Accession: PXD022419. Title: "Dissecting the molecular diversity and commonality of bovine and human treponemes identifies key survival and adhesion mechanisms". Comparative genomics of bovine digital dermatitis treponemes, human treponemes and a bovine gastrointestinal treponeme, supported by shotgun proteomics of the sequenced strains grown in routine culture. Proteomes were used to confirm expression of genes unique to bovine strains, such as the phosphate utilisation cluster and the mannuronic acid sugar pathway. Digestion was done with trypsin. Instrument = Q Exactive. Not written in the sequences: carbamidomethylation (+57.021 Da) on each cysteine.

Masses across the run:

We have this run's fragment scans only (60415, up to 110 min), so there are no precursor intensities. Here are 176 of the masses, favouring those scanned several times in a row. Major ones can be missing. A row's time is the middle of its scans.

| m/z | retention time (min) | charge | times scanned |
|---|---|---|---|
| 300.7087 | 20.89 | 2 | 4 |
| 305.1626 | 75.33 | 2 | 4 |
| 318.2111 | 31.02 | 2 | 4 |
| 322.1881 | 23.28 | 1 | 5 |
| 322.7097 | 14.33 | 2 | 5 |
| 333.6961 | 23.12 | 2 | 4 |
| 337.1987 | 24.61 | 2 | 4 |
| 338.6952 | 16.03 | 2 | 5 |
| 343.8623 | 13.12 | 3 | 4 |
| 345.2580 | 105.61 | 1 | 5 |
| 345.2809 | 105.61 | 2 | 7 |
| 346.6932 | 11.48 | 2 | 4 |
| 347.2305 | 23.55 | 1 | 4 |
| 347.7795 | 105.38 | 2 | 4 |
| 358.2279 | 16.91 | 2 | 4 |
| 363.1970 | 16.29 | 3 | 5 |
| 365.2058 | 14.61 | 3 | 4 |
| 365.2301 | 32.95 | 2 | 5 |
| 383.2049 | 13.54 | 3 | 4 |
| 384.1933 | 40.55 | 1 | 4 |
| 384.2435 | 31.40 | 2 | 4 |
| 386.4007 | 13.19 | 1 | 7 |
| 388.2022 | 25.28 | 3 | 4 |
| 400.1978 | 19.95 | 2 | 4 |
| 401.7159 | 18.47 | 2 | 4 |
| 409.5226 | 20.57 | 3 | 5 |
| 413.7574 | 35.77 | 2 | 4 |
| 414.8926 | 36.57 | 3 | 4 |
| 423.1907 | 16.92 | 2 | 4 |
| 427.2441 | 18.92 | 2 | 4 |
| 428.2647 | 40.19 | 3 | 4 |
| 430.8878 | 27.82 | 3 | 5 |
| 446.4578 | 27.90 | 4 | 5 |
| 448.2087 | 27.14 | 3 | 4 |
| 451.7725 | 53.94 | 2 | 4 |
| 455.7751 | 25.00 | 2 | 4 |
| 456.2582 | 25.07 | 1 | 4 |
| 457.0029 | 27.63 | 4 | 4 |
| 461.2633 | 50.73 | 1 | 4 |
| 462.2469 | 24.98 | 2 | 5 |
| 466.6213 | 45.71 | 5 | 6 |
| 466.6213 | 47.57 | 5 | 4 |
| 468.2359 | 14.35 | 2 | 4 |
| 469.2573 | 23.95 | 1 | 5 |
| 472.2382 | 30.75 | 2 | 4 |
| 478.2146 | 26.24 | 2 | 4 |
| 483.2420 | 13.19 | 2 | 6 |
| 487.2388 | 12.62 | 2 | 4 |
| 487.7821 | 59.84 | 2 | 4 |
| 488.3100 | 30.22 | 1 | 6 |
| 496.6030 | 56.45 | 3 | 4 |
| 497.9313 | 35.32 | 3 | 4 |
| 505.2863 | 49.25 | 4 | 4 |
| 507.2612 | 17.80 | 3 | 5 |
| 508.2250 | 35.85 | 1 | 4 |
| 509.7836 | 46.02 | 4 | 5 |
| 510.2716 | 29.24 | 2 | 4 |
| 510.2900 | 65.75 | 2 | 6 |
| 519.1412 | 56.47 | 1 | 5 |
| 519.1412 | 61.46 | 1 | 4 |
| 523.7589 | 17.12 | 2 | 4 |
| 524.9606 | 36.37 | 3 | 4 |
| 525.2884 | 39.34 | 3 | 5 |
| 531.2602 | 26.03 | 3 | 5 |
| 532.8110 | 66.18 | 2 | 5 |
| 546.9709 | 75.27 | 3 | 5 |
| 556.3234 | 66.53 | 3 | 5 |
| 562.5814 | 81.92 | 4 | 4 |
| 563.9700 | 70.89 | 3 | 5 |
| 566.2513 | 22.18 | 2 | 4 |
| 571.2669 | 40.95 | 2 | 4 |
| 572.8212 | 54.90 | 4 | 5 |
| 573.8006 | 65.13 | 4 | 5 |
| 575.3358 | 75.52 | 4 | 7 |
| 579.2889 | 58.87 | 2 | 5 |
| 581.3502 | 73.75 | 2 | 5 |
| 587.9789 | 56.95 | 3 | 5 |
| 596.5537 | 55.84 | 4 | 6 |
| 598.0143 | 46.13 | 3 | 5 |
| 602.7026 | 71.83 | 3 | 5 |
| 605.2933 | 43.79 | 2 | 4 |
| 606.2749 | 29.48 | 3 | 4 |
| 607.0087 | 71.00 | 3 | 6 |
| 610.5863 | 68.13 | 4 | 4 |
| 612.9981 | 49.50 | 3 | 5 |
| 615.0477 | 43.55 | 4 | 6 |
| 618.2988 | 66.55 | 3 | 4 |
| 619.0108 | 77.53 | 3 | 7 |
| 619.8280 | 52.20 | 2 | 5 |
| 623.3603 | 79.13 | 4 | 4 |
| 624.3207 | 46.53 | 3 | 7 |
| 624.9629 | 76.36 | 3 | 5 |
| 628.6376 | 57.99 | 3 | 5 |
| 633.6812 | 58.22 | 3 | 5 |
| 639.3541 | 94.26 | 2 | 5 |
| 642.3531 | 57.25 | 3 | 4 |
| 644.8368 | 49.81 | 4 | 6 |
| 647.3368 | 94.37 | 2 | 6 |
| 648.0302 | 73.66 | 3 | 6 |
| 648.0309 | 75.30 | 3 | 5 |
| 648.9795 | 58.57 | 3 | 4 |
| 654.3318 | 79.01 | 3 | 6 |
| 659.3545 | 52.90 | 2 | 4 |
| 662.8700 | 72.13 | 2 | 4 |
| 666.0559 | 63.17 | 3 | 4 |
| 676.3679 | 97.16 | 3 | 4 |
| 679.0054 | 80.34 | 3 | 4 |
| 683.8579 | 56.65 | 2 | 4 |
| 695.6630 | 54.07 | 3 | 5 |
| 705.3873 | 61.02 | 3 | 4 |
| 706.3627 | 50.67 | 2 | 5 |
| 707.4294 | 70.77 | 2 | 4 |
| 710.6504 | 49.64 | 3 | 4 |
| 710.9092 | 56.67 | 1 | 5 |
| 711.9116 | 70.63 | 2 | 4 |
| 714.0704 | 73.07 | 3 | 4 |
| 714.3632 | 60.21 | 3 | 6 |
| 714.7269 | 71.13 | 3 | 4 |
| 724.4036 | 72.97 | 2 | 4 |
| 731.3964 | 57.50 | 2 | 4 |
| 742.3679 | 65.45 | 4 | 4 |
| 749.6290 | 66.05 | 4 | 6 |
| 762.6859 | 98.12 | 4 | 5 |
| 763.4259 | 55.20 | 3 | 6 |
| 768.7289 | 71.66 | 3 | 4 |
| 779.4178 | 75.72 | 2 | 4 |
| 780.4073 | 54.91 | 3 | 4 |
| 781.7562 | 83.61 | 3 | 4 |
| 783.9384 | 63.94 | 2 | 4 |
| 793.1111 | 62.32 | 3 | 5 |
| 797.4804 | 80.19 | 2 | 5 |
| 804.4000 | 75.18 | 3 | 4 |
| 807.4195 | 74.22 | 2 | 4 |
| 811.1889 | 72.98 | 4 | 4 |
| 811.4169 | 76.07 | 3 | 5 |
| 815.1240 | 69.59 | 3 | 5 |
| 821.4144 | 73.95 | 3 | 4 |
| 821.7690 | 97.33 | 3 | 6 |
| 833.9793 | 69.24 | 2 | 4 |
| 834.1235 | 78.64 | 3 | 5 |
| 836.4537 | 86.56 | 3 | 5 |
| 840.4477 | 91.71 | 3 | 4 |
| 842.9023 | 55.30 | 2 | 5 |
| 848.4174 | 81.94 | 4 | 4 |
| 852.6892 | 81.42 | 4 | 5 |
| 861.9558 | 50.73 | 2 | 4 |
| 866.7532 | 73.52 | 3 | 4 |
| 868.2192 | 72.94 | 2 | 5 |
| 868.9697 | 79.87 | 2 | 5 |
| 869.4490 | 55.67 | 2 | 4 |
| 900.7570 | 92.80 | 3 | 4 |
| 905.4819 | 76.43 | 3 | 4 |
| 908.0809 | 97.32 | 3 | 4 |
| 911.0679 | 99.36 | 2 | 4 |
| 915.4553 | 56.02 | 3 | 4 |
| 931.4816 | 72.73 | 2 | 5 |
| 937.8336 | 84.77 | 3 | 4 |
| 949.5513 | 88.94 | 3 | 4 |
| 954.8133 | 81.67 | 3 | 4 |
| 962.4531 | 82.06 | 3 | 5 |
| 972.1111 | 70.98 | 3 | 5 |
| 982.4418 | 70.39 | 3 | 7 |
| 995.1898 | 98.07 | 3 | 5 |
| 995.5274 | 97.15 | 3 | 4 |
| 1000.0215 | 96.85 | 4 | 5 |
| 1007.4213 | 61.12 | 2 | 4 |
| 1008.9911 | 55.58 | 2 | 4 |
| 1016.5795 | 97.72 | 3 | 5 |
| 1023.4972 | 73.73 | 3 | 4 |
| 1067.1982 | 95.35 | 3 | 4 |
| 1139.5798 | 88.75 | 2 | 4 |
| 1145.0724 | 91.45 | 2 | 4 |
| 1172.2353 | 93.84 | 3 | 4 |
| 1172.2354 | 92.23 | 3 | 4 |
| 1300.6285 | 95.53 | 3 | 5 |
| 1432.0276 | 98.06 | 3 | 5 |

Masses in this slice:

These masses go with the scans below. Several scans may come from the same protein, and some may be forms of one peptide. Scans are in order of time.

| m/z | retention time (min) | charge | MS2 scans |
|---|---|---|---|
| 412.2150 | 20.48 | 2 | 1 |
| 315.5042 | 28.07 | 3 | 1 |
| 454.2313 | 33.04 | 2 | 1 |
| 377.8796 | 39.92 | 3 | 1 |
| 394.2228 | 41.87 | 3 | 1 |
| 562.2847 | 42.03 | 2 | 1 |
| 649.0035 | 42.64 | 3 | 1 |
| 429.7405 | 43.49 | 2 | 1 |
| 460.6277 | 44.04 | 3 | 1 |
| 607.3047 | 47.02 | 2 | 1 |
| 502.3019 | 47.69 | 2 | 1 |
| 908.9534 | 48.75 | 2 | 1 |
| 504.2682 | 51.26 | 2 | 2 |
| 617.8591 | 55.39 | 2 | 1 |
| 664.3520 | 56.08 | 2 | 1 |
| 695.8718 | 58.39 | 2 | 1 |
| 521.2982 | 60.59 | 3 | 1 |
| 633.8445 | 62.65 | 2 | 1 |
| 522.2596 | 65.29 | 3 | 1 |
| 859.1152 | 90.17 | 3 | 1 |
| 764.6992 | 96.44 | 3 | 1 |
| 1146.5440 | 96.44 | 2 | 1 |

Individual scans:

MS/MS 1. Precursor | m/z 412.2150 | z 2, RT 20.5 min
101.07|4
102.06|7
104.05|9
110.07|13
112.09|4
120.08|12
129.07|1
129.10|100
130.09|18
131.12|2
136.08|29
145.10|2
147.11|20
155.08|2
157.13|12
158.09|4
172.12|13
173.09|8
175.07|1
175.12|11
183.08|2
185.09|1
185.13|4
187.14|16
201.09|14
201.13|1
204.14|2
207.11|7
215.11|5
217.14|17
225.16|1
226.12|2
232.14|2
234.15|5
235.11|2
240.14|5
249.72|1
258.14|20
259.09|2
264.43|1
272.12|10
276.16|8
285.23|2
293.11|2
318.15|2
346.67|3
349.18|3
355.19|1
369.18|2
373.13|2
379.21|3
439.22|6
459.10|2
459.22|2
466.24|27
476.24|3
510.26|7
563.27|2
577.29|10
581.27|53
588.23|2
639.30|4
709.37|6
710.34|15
Interpretation: IAEAYEK
Confidence: 0.99
Source protein: Peptidase M16 (FUT82_13050, A0A0B7GR12, Treponema phagedenis)
Fragment ions:
129.10  y(1)-H2O
136.08  imm Y
258.14  y(2)-H2O
147.11  y(1)
130.09  y(1)-NH3
710.34  y(6)
157.13  a(2)
272.12  AEA internal
276.16  y(2)
510.26  y(4)
102.06  imm E
439.22  y(3)
639.30  y(5)
185.13  b(2)

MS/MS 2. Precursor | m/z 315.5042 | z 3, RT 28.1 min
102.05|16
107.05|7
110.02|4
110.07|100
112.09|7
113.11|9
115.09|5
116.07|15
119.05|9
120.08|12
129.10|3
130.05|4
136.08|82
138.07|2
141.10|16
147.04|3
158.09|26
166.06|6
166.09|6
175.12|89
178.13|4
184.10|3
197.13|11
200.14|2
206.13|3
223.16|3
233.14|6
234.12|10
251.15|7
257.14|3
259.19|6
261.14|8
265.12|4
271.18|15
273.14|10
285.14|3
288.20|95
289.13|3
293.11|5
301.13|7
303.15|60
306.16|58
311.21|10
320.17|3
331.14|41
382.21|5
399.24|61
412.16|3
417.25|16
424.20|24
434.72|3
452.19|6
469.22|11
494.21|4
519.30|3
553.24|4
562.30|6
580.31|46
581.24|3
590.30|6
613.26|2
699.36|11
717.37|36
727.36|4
Interpretation: NLHYELR
Confidence: 0.99
Source protein: Citrate transporter (TPHV1_10038, A0A0B7GTQ9, Treponema phagedenis)
Fragment ions:
110.07  imm H
288.20  y(2)
175.12  y(1)
136.08  imm Y
399.24  y(3)-H2O
580.31  y(4)
717.37  y(5)
158.09  y(1)-NH3
417.25  y(3)
271.18  y(2)-NH3
699.36  y(5)-H2O
273.14  HY-CO internal
251.15  LH internal
301.13  HY internal
112.09  imm R-NH3
562.30  y(4)-H2O
293.11  YE internal
265.12  YE-CO internal
223.16  LH-CO internal
200.14  a(2)

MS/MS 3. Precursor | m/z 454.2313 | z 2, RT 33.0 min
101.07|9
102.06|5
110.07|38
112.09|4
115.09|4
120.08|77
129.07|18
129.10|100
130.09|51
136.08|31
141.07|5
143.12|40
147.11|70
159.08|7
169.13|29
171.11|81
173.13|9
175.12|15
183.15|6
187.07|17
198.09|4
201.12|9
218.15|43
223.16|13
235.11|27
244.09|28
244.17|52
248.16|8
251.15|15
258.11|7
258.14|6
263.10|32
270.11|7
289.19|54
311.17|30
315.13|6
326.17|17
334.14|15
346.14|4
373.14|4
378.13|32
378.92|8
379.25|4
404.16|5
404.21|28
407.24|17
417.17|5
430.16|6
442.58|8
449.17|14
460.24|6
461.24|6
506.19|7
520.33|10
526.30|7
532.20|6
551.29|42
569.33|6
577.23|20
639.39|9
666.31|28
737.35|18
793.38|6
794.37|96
Interpretation: LGADFDAAK
Confidence: 0.99
Source protein: Transporter (FUT82_04500, A0A0B7GXT0, Treponema phagedenis)
Fragment ions:
129.10  y(1)-H2O
794.37  y(8)
171.11  b(2)
120.08  imm F
147.11  y(1)
289.19  y(3)
130.09  y(1)-NH3
218.15  y(2)
551.29  y(5)
143.12  a(2)
263.10  DF internal
378.13  DFD internal
244.09  GAD internal
404.21  y(4)
666.31  y(6)
235.11  DF-CO internal
737.35  y(7)
129.07  GA internal
187.07  AD internal
334.14  ADF internal
449.17  ADFD internal
201.12  y(2)-NH3
101.07  GA-CO internal
159.08  AD-CO internal
258.11  DAA internal

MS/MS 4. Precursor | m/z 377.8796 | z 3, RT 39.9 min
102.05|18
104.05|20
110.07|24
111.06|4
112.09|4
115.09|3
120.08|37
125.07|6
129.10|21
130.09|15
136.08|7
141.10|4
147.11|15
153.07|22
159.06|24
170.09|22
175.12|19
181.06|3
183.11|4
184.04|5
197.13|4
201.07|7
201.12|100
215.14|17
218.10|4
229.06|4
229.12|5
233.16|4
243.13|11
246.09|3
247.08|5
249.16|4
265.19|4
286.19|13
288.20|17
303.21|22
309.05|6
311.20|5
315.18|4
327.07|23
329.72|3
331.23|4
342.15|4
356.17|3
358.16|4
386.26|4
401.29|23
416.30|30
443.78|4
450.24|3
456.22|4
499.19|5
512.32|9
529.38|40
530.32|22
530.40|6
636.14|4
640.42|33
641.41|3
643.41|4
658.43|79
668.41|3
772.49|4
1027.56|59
Interpretation: NMDIELIRK
Confidence: 0.99
Source protein: Citrate transporter (TPHV1_10038, A0A0B7GTQ9, Treponema phagedenis)
Fragment ions:
658.43  y(5)
529.38  y(4)
640.42  y(5)-H2O
416.30  y(3)
303.21  y(2)
129.10  y(1)-H2O
104.05  imm M
102.05  imm E
147.11  y(1)
130.09  y(1)-NH3
286.19  y(2)-NH3
512.32  ELIR internal
265.19  y(4)^2
229.06  b(2)-NH3
443.78  y(7)^2
112.09  imm R-NH3
218.10  a(2)
358.16  DIE internal
386.26  y(6)^2
246.09  b(2)
329.72  y(5)^2

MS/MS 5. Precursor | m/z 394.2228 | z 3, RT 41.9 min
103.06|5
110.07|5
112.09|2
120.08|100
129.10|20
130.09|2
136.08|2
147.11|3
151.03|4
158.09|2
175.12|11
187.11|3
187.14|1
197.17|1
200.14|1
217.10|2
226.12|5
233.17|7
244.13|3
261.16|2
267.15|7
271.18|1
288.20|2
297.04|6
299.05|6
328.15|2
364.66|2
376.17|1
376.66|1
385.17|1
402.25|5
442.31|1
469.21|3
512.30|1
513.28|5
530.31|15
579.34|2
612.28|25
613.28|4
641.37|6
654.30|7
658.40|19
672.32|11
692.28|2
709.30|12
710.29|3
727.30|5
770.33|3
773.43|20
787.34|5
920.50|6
Interpretation: LFFDKQNLR
Confidence: 0.99
Source protein: Transporter (FUT82_04500, A0A0B7GXT0, Treponema phagedenis)
Fragment ions:
120.08  imm F
773.43  y(6)
658.40  y(5)
530.31  y(4)
175.12  y(1)
233.17  a(2)
641.37  y(5)-NH3
920.50  y(7)
402.25  y(3)
513.28  y(4)-NH3
244.13  DK internal
261.16  b(2)
112.09  imm R-NH3
158.09  y(1)-NH3
288.20  y(2)
271.18  y(2)-NH3

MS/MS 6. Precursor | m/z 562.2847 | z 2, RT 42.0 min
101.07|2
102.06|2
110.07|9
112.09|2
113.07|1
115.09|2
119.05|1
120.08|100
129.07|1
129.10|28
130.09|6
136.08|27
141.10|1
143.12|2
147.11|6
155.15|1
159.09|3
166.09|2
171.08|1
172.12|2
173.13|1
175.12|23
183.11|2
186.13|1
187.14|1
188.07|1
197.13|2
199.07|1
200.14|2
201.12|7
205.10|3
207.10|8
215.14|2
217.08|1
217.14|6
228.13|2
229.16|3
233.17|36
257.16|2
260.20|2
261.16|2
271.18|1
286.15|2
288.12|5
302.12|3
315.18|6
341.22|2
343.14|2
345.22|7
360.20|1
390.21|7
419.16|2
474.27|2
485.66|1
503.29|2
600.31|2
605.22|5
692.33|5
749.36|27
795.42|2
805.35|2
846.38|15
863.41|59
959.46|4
Interpretation: FLNGMSEAVR
Confidence: 0.99
Source protein: Peptidase M16 (FUT82_13050, A0A0B7GR12, Treponema phagedenis)
Fragment ions:
120.08  imm F
863.41  y(8)
233.17  a(2)
749.36  y(7)
175.12  y(1)
846.38  y(8)-NH3
345.22  y(3)
692.33  y(6)
288.12  SEA internal
959.46  y(9)-NH3
474.27  y(4)
261.16  b(2)
102.06  imm E
112.09  imm R-NH3
228.13  LN internal
419.16  MSEA internal
257.16  y(2)-NH3
200.14  LN-CO internal
199.07  SE-H2O internal
217.08  SE internal

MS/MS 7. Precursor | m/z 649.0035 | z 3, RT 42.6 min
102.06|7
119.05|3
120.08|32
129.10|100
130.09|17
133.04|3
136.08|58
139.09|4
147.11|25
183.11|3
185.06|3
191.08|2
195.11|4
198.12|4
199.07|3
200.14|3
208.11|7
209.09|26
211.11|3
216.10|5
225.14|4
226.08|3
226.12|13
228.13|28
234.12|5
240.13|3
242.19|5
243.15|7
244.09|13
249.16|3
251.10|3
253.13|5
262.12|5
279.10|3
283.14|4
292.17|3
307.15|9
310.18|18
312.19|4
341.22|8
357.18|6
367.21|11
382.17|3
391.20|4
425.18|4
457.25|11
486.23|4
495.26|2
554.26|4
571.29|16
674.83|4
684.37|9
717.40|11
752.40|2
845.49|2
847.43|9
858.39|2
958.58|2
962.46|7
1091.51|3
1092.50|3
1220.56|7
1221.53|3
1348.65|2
Interpretation: no reliable match

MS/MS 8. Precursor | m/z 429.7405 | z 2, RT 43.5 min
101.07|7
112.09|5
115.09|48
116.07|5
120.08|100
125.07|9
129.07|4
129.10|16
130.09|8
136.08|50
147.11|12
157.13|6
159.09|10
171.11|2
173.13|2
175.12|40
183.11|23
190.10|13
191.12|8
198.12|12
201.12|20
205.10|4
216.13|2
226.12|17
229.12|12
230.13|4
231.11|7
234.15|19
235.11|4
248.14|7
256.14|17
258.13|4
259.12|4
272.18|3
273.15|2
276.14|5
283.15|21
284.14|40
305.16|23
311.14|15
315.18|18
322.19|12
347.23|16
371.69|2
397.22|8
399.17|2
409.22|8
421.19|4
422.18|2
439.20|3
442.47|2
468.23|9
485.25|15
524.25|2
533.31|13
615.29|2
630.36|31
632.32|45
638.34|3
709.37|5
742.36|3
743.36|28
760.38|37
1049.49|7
Interpretation: LDPWLSK
Confidence: 0.99
Source protein: RNA helicase (TPHV1_40002, A0A0B7GV26, Treponema phagedenis)
Fragment ions:
630.36  y(5)
201.12  a(2)
234.15  y(2)
129.10  y(1)-H2O
347.23  y(3)
533.31  y(4)
147.11  y(1)
229.12  b(2)
159.09  imm W
130.09  y(1)-NH3
216.13  y(2)-H2O

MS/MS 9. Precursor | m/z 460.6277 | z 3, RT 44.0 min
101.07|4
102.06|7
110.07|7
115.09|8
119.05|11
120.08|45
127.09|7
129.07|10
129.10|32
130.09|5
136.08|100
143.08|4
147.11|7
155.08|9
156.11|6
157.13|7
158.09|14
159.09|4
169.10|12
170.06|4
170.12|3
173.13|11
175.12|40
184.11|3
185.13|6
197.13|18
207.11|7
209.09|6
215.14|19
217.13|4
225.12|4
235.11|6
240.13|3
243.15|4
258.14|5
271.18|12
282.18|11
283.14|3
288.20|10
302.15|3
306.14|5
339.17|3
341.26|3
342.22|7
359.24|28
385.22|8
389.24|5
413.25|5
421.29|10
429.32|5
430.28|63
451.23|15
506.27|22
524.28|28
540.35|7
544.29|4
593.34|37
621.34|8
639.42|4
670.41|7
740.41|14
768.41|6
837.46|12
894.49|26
Interpretation: KLVAQVAPALLEK
Confidence: 0.90
Source protein: RNA helicase (TPHV1_40002, A0A0B7GV26, Treponema phagedenis)
Fragment ions:
129.10  y(1)-H2O
102.06  imm E
540.35  b(5)
147.11  y(1)
670.41  y(6)
130.09  y(1)-NH3
258.14  y(2)-H2O
389.24  y(3)
639.42  b(6)
101.07  imm Q
341.26  b(3)

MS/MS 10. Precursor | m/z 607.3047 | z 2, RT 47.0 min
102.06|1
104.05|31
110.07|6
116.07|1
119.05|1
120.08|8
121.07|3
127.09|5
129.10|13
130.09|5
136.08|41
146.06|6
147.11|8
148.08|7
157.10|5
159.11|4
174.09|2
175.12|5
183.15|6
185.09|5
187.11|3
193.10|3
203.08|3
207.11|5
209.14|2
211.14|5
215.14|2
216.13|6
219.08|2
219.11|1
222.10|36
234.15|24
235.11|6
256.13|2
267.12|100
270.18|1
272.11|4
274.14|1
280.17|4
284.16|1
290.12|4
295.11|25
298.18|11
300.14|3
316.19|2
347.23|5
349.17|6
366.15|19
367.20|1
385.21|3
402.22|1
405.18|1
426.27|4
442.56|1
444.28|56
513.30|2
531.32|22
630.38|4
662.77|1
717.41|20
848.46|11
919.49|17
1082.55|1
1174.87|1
Interpretation: MYAMSVSPLSK
Confidence: 0.99
Source protein: RNA helicase (TPHV1_40002, A0A0B7GV26, Treponema phagedenis)
Fragment ions:
267.12  a(2)
444.28  y(4)
136.08  imm Y
104.05  imm M
295.11  b(2)
234.15  y(2)
531.32  y(5)
717.41  y(7)
366.15  b(3)
919.49  y(9)
129.10  y(1)-H2O
848.46  y(8)
298.18  SPL internal
147.11  y(1)
216.13  y(2)-H2O
183.15  PL-CO internal
235.11  YA internal
185.09  SP internal
207.11  YA-CO internal
347.23  y(3)
211.14  PL internal
157.10  SP-CO internal
130.09  y(1)-NH3
426.27  y(4)-H2O
630.38  y(6)
290.12  AMS internal
280.17  SPL-H2O internal
159.11  SV-CO internal
272.11  AMS-H2O internal
187.11  SV internal
385.21  SPLS internal
203.08  AM internal
513.30  y(5)-H2O
219.08  MS internal
1082.55  y(10)
405.18  MSVS internal
284.16  VSP internal

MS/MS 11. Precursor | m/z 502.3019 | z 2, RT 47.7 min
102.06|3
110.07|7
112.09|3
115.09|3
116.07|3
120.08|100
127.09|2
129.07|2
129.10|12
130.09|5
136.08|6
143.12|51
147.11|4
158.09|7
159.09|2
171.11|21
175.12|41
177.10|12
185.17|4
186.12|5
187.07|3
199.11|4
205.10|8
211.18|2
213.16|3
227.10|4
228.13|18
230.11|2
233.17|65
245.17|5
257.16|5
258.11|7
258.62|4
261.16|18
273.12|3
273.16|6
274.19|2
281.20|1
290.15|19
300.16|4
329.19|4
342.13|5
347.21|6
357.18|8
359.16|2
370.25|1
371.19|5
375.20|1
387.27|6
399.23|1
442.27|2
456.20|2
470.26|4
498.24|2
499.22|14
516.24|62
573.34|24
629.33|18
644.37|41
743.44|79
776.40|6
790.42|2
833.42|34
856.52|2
Interpretation: FIVAGEIVR
Confidence: 0.99
Source protein: RNA helicase (TPHV1_40002, A0A0B7GV26, Treponema phagedenis)
Fragment ions:
120.08  imm F
743.44  y(7)
233.17  a(2)
143.12  VA-CO internal
175.12  y(1)
644.37  y(6)
573.34  y(5)
171.11  VA internal
261.16  b(2)
228.13  VAG internal
357.18  VAGE internal
158.09  y(1)-NH3
258.11  AGE internal
387.27  y(3)
257.16  y(2)-NH3
371.19  AGEI internal
185.17  IV-CO internal
300.16  GEI internal
112.09  imm R-NH3
213.16  IV internal
187.07  GE internal
102.06  imm E
129.07  AG internal
856.52  y(8)
274.19  y(2)
370.25  y(3)-NH3

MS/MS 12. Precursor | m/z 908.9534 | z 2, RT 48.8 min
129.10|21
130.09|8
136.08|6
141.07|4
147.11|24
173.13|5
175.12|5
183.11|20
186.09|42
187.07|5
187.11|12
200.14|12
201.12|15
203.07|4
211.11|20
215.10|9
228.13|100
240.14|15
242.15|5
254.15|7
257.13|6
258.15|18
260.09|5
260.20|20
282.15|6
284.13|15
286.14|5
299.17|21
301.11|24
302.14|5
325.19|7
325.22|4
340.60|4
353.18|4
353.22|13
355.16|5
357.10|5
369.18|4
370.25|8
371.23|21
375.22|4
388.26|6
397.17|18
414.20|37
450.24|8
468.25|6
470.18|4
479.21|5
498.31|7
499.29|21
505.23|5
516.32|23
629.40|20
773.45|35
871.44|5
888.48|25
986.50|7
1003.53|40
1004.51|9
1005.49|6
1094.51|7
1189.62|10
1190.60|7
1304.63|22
Interpretation: LNADVDSVDDGSLQQLK
Confidence: 0.99
Source protein: RNA helicase (TPHV1_40002, A0A0B7GV26, Treponema phagedenis)
Fragment ions:
228.13  b(2)
186.09  NA internal
414.20  b(4)
773.45  y(7)
888.48  y(8)
301.11  NAD internal
147.11  y(1)
516.32  y(4)
1304.63  y(12)
299.17  b(3)
499.29  y(4)-NH3
129.10  y(1)-H2O
371.23  y(3)-NH3
183.11  SL-H2O internal
211.11  b(2)-NH3
260.20  y(2)
629.40  y(5)
258.15  GSL internal
397.17  b(4)-NH3
284.13  VDS-H2O internal
240.14  GSL-H2O internal
201.12  SL internal
187.11  SV internal
200.14  a(2)
1189.62  y(11)
215.10  DV internal
130.09  y(1)-NH3
370.25  y(3)-H2O
498.31  y(4)-H2O
257.13  QQ internal
282.15  b(3)-NH3
388.26  y(3)
242.15  LQ internal
173.13  SL-CO internal
260.09  DGS internal
286.14  ADV internal
302.14  VDS internal
187.07  AD internal
203.07  DS internal

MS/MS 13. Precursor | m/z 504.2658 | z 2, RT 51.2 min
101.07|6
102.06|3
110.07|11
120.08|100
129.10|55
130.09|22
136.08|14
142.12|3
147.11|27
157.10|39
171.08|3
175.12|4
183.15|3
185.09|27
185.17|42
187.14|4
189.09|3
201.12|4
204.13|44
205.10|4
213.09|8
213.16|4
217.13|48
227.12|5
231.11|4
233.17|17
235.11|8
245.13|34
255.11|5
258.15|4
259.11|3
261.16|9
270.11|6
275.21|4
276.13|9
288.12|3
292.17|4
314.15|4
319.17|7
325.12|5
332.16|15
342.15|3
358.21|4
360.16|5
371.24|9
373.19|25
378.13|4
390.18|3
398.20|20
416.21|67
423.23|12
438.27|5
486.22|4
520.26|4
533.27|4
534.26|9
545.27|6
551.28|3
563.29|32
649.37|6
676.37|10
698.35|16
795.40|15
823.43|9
Interpretation: SPFIFPDGK
Confidence: 0.99
Source protein: RNA helicase (TPHV1_40002, A0A0B7GV26, Treponema phagedenis)
Fragment ions:
120.08  imm F
416.21  y(4)
129.10  y(1)-H2O
217.13  PF-CO internal
204.13  y(2)
157.10  a(2)
245.13  PF internal
563.29  y(5)
147.11  y(1)
185.09  b(2)
130.09  y(1)-NH3
398.20  y(4)-H2O
233.17  FI-CO internal
332.16  b(3)
676.37  y(6)
261.16  FI internal
823.43  y(7)
213.09  PD internal
319.17  y(3)
270.11  PDG internal
545.27  y(5)-H2O
360.16  FPD internal
314.15  b(3)-H2O
358.21  PFI internal

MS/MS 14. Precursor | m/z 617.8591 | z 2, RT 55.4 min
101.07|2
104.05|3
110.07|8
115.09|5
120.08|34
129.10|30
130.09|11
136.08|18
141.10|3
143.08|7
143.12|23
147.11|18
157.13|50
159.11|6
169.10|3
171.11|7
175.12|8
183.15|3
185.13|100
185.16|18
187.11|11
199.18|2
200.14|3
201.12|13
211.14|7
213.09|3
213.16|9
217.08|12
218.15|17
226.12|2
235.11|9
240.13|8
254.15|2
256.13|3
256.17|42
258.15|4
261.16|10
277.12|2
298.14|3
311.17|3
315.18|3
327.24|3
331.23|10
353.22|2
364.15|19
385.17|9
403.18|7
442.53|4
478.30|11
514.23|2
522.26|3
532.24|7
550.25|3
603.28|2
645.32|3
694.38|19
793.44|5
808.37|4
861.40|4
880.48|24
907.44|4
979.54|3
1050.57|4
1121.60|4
Interpretation: IAAVSVSEFIAK
Confidence: 0.99
Source protein: RNA helicase (TPHV1_40002, A0A0B7GV26, Treponema phagedenis)
Fragment ions:
185.13  b(2)
157.13  a(2)
256.17  b(3)
120.08  imm F
129.10  y(1)-H2O
880.48  y(8)
143.12  AV-CO internal
364.15  SEF internal
694.38  y(6)
147.11  y(1)
218.15  y(2)
201.12  y(2)-NH3
217.08  SE internal
187.11  VS internal
478.30  y(4)
130.09  y(1)-NH3
331.23  y(3)
261.16  FI internal
240.13  AVS-H2O internal
171.11  AV internal
403.18  SVSE internal
143.08  AA internal
159.11  VS-CO internal
793.44  y(7)
115.09  AA-CO internal
258.15  AVS internal
1050.57  y(10)
1121.60  y(11)
169.10  VS-H2O internal
979.54  y(9)
200.14  y(2)-H2O
277.12  EF internal

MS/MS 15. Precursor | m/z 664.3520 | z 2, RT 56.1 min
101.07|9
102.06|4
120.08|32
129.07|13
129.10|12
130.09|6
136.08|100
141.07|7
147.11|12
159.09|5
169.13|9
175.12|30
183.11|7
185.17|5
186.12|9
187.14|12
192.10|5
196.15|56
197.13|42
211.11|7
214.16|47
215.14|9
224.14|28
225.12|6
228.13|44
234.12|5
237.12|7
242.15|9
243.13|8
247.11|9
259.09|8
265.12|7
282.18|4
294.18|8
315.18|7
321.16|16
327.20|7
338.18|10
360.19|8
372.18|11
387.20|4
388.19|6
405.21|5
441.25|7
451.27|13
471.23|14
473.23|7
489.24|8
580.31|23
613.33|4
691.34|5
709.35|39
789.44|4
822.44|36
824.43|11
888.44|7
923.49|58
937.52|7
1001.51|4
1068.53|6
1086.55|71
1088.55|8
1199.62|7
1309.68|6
Interpretation: QLYTLEEIYR
Confidence: 0.99
Source protein: RNA helicase (TPHV1_40002, A0A0B7GV26, Treponema phagedenis)
Fragment ions:
136.08  imm Y
1086.55  y(8)
923.49  y(7)
214.16  a(2)
197.13  TL-H2O internal
709.35  y(5)
822.44  y(6)
175.12  y(1)
224.14  b(2)-H2O
580.31  y(4)
321.16  y(2)-NH3
451.27  y(3)
187.14  TL-CO internal
372.18  LEE internal
338.18  y(2)
242.15  b(2)
215.14  TL internal
101.07  a(1)
247.11  YT-H2O internal
259.09  EE internal
243.13  LE internal
489.24  b(4)-NH3
265.12  YT internal
1199.62  y(9)
473.23  TLEE internal
237.12  YT-CO internal
225.12  b(2)-NH3
388.19  b(3)-NH3
1068.53  y(8)-H2O
691.34  y(5)-H2O
405.21  b(3)
102.06  imm E
387.20  b(3)-H2O

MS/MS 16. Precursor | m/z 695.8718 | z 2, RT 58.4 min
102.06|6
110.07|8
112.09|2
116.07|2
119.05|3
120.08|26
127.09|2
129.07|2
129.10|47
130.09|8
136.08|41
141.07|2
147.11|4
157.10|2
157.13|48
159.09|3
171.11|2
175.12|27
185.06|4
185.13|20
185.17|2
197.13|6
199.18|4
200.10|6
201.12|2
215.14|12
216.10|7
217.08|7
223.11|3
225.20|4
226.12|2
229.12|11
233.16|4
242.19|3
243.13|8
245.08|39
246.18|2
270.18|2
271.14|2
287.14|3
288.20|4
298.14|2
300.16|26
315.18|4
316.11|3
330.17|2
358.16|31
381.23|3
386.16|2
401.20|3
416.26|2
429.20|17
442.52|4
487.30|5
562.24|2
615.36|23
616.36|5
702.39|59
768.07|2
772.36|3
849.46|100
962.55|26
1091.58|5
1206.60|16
Interpretation: AIDELFSGAAQIR
Confidence: 0.99
Source protein: Peptidase M16 (FUT82_13050, A0A0B7GR12, Treponema phagedenis)
Fragment ions:
849.46  y(8)
702.39  y(7)
157.13  a(2)
245.08  DE internal
358.16  IDE internal
175.12  y(1)
300.16  b(3)
962.55  y(9)
120.08  imm F
615.36  y(6)
185.13  b(2)
429.20  b(4)
1206.60  y(11)
215.14  EL-CO internal
229.12  ID internal
243.13  EL internal
216.10  SGA internal
217.08  DE-CO internal
200.10  AQ internal
102.06  imm E
1091.58  y(10)
487.30  y(4)
288.20  y(2)
287.14  SGAA internal
401.20  a(4)
416.26  y(3)
112.09  imm R-NH3
129.07  GA internal
201.12  ID-CO internal
271.14  AAQ internal

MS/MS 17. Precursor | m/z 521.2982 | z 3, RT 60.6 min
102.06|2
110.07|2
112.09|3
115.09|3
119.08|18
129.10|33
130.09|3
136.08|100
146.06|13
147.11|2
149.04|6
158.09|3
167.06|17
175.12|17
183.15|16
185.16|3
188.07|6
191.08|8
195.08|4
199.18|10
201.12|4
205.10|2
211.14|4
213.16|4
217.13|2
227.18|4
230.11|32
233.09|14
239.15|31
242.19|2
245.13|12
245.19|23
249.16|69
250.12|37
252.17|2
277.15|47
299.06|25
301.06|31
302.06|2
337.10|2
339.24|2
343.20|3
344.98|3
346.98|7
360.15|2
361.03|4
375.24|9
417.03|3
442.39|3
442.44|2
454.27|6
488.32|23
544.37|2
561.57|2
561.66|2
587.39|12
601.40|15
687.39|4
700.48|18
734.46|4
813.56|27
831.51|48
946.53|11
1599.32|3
Interpretation: NYPLKDPFVLLSR
Confidence: 0.99
Source protein: Peptidase M16 (FUT82_13050, A0A0B7GR12, Treponema phagedenis)
Fragment ions:
136.08  imm Y
831.51  y(7)
250.12  a(2)
488.32  y(4)
175.12  y(1)
245.13  y(2)-NH3
587.39  y(5)
946.53  y(8)
375.24  y(3)
454.27  PLKD internal
734.46  y(6)
158.09  y(1)-NH3
112.09  imm R-NH3
339.24  PLK internal
360.15  DPF internal

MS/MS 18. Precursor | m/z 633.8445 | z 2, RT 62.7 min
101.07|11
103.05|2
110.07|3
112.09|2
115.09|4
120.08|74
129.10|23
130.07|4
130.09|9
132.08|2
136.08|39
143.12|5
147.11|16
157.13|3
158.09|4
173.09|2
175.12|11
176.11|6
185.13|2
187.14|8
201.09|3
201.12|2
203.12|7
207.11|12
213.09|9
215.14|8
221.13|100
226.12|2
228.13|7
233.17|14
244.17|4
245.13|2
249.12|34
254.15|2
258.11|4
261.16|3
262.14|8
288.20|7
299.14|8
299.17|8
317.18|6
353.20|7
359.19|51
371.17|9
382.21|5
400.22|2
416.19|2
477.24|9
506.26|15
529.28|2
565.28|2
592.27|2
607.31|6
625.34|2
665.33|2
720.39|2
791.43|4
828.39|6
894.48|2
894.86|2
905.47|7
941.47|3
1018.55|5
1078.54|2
Interpretation: TFLNALTFPDK
Confidence: 0.99
Source protein: Peptidase M16 (FUT82_13050, A0A0B7GR12, Treponema phagedenis)
Fragment ions:
221.13  a(2)
120.08  imm F
359.19  y(3)
249.12  b(2)
129.10  y(1)-H2O
147.11  y(1)
506.26  y(4)
233.17  FL-CO internal
130.09  y(1)-NH3
213.09  PD internal
262.14  y(2)
187.14  LT-CO internal
215.14  LT internal
299.17  LNA internal
905.47  y(8)
228.13  LN internal
607.31  y(5)
1018.55  y(9)
791.43  y(7)
261.16  FL internal
157.13  AL-CO internal
720.39  y(6)
400.22  NALT internal
245.13  FP internal
529.28  b(5)-H2O
185.13  AL internal

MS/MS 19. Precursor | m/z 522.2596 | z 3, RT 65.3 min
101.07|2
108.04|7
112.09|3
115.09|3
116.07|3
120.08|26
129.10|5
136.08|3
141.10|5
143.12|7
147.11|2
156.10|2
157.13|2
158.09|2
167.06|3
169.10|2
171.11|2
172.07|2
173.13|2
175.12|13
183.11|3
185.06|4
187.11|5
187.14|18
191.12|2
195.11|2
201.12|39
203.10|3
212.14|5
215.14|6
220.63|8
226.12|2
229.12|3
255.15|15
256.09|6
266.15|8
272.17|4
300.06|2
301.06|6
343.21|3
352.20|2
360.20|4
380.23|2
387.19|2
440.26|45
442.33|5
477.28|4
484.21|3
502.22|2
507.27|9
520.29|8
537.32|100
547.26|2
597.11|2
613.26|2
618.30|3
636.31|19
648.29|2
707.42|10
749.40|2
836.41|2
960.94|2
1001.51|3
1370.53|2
Interpretation: DIDSALNSIEFANR
Confidence: 0.99
Source protein: Peptidase M16 (FUT82_13050, A0A0B7GR12, Treponema phagedenis)
Fragment ions:
201.12  a(2)
120.08  imm F
636.31  y(5)
175.12  y(1)
507.27  y(4)
360.20  y(3)
484.21  b(5)-H2O
112.09  imm R-NH3
229.12  b(2)
618.30  y(5)-H2O
749.40  y(6)
158.09  y(1)-NH3

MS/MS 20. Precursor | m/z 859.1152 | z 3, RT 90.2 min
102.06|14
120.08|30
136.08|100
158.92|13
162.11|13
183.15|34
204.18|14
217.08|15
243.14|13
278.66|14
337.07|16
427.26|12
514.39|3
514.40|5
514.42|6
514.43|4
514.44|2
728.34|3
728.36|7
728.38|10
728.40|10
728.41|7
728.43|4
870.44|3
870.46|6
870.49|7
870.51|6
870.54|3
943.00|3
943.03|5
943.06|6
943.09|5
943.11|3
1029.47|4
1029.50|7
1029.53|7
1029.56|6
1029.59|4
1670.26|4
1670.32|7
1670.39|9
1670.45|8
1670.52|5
Interpretation: unknown

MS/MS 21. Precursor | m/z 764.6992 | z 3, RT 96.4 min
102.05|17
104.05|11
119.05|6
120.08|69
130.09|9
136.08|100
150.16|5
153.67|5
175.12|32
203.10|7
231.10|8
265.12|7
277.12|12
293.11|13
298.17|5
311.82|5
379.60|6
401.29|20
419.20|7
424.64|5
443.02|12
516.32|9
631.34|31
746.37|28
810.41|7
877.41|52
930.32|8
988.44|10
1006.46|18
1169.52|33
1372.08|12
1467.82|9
Interpretation: TTIGDFVFEIYEMDDDLIR
Confidence: 0.99
Source protein: Transporter (FUT82_04500, A0A0B7GXT0, Treponema phagedenis)
Fragment ions:
136.08  imm Y
120.08  imm F
877.41  y(7)
1169.52  y(9)
175.12  y(1)
631.34  y(5)
746.37  y(6)
401.29  y(3)
1006.46  y(8)
102.05  imm E
293.11  YE internal
277.12  FE internal
104.05  imm M
988.44  y(8)-H2O
516.32  y(4)
265.12  YE-CO internal
203.10  b(2)
419.20  GDFV internal
298.17  b(3)-H2O

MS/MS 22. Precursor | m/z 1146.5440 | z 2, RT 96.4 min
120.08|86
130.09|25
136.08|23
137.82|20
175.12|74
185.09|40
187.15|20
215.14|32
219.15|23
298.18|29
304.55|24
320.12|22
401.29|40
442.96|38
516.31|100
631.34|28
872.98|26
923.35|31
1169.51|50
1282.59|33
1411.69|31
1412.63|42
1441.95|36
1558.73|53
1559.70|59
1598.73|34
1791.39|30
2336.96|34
Same neutral mass as scan 21, at another charge and at about the same time. Recurring here: that scan's y(1), y(3), y(4), y(5) and y(9).
Interpretation: TTIGDFVFEIYEMDDDLIR
Confidence: 0.90
Source protein: Transporter (FUT82_04500, A0A0B7GXT0, Treponema phagedenis)
Fragment ions:
516.31  y(4)
120.08  imm F
175.12  y(1)
1558.73  y(12)
1169.51  y(9)
401.29  y(3)
185.09  b(2)-H2O
1282.59  y(10)
298.18  b(3)-H2O
631.34  y(5)
136.08  imm Y
320.12  GDF internal

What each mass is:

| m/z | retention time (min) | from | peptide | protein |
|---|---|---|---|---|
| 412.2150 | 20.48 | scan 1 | IAEAYEK | Peptidase M16 (A0A0B7GR12) |
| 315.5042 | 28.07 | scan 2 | NLHYELR | Citrate transporter (A0A0B7GTQ9) |
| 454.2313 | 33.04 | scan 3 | LGADFDAAK | Transporter (A0A0B7GXT0) |
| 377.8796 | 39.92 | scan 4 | NMDIELIRK | Citrate transporter (A0A0B7GTQ9) |
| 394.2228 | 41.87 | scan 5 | LFFDKQNLR | Transporter (A0A0B7GXT0) |
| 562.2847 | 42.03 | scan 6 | FLNGMSEAVR | Peptidase M16 (A0A0B7GR12) |
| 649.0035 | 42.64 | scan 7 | unassigned | - |
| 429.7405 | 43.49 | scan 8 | LDPWLSK | RNA helicase (A0A0B7GV26) |
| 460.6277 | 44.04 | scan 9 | KLVAQVAPALLEK | RNA helicase (A0A0B7GV26) |
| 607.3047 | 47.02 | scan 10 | MYAMSVSPLSK | RNA helicase (A0A0B7GV26) |
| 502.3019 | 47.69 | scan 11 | FIVAGEIVR | RNA helicase (A0A0B7GV26) |
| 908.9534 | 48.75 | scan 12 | LNADVDSVDDGSLQQLK | RNA helicase (A0A0B7GV26) |
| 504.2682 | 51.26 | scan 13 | SPFIFPDGK | RNA helicase (A0A0B7GV26) |
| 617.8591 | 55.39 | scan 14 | IAAVSVSEFIAK | RNA helicase (A0A0B7GV26) |
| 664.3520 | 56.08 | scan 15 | QLYTLEEIYR | RNA helicase (A0A0B7GV26) |
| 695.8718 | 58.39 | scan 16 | AIDELFSGAAQIR | Peptidase M16 (A0A0B7GR12) |
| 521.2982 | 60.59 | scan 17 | NYPLKDPFVLLSR | Peptidase M16 (A0A0B7GR12) |
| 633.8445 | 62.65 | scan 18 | TFLNALTFPDK | Peptidase M16 (A0A0B7GR12) |
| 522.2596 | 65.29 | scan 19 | DIDSALNSIEFANR | Peptidase M16 (A0A0B7GR12) |
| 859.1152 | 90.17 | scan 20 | unassigned | - |
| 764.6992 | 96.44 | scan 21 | TTIGDFVFEIYEMDDDLIR | Transporter (A0A0B7GXT0) |
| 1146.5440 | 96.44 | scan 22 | TTIGDFVFEIYEMDDDLIR | Transporter (A0A0B7GXT0) |

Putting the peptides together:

- Scans 1, 6, 16, 17, 18 and 19: 6 peptides of Peptidase M16 (FUT82_13050, A0A0B7GR12, Treponema phagedenis). These scans cover residues 75-87, 92-102, 377-390, 477-483, 708-720 and 928-937 of its 996 residues.
- Scans 2 and 4: 2 peptides of Citrate transporter (TPHV1_10038, A0A0B7GTQ9, Treponema phagedenis). These scans cover residues 202-217 of its 424 residues.
- Scans 3, 5, 21 and 22: 3 peptides of Transporter (FUT82_04500, A0A0B7GXT0, Treponema phagedenis). These scans cover residues 7-15, 160-168 and 193-211 of its 219 residues.
- Scans 8, 9, 10, 11, 12, 13, 14 and 15: 8 peptides of RNA helicase (TPHV1_40002, A0A0B7GV26, Treponema phagedenis). These scans cover residues 63-74, 114-120, 359-368, 464-472, 594-602, 606-629 and 692-708 of its 844 residues.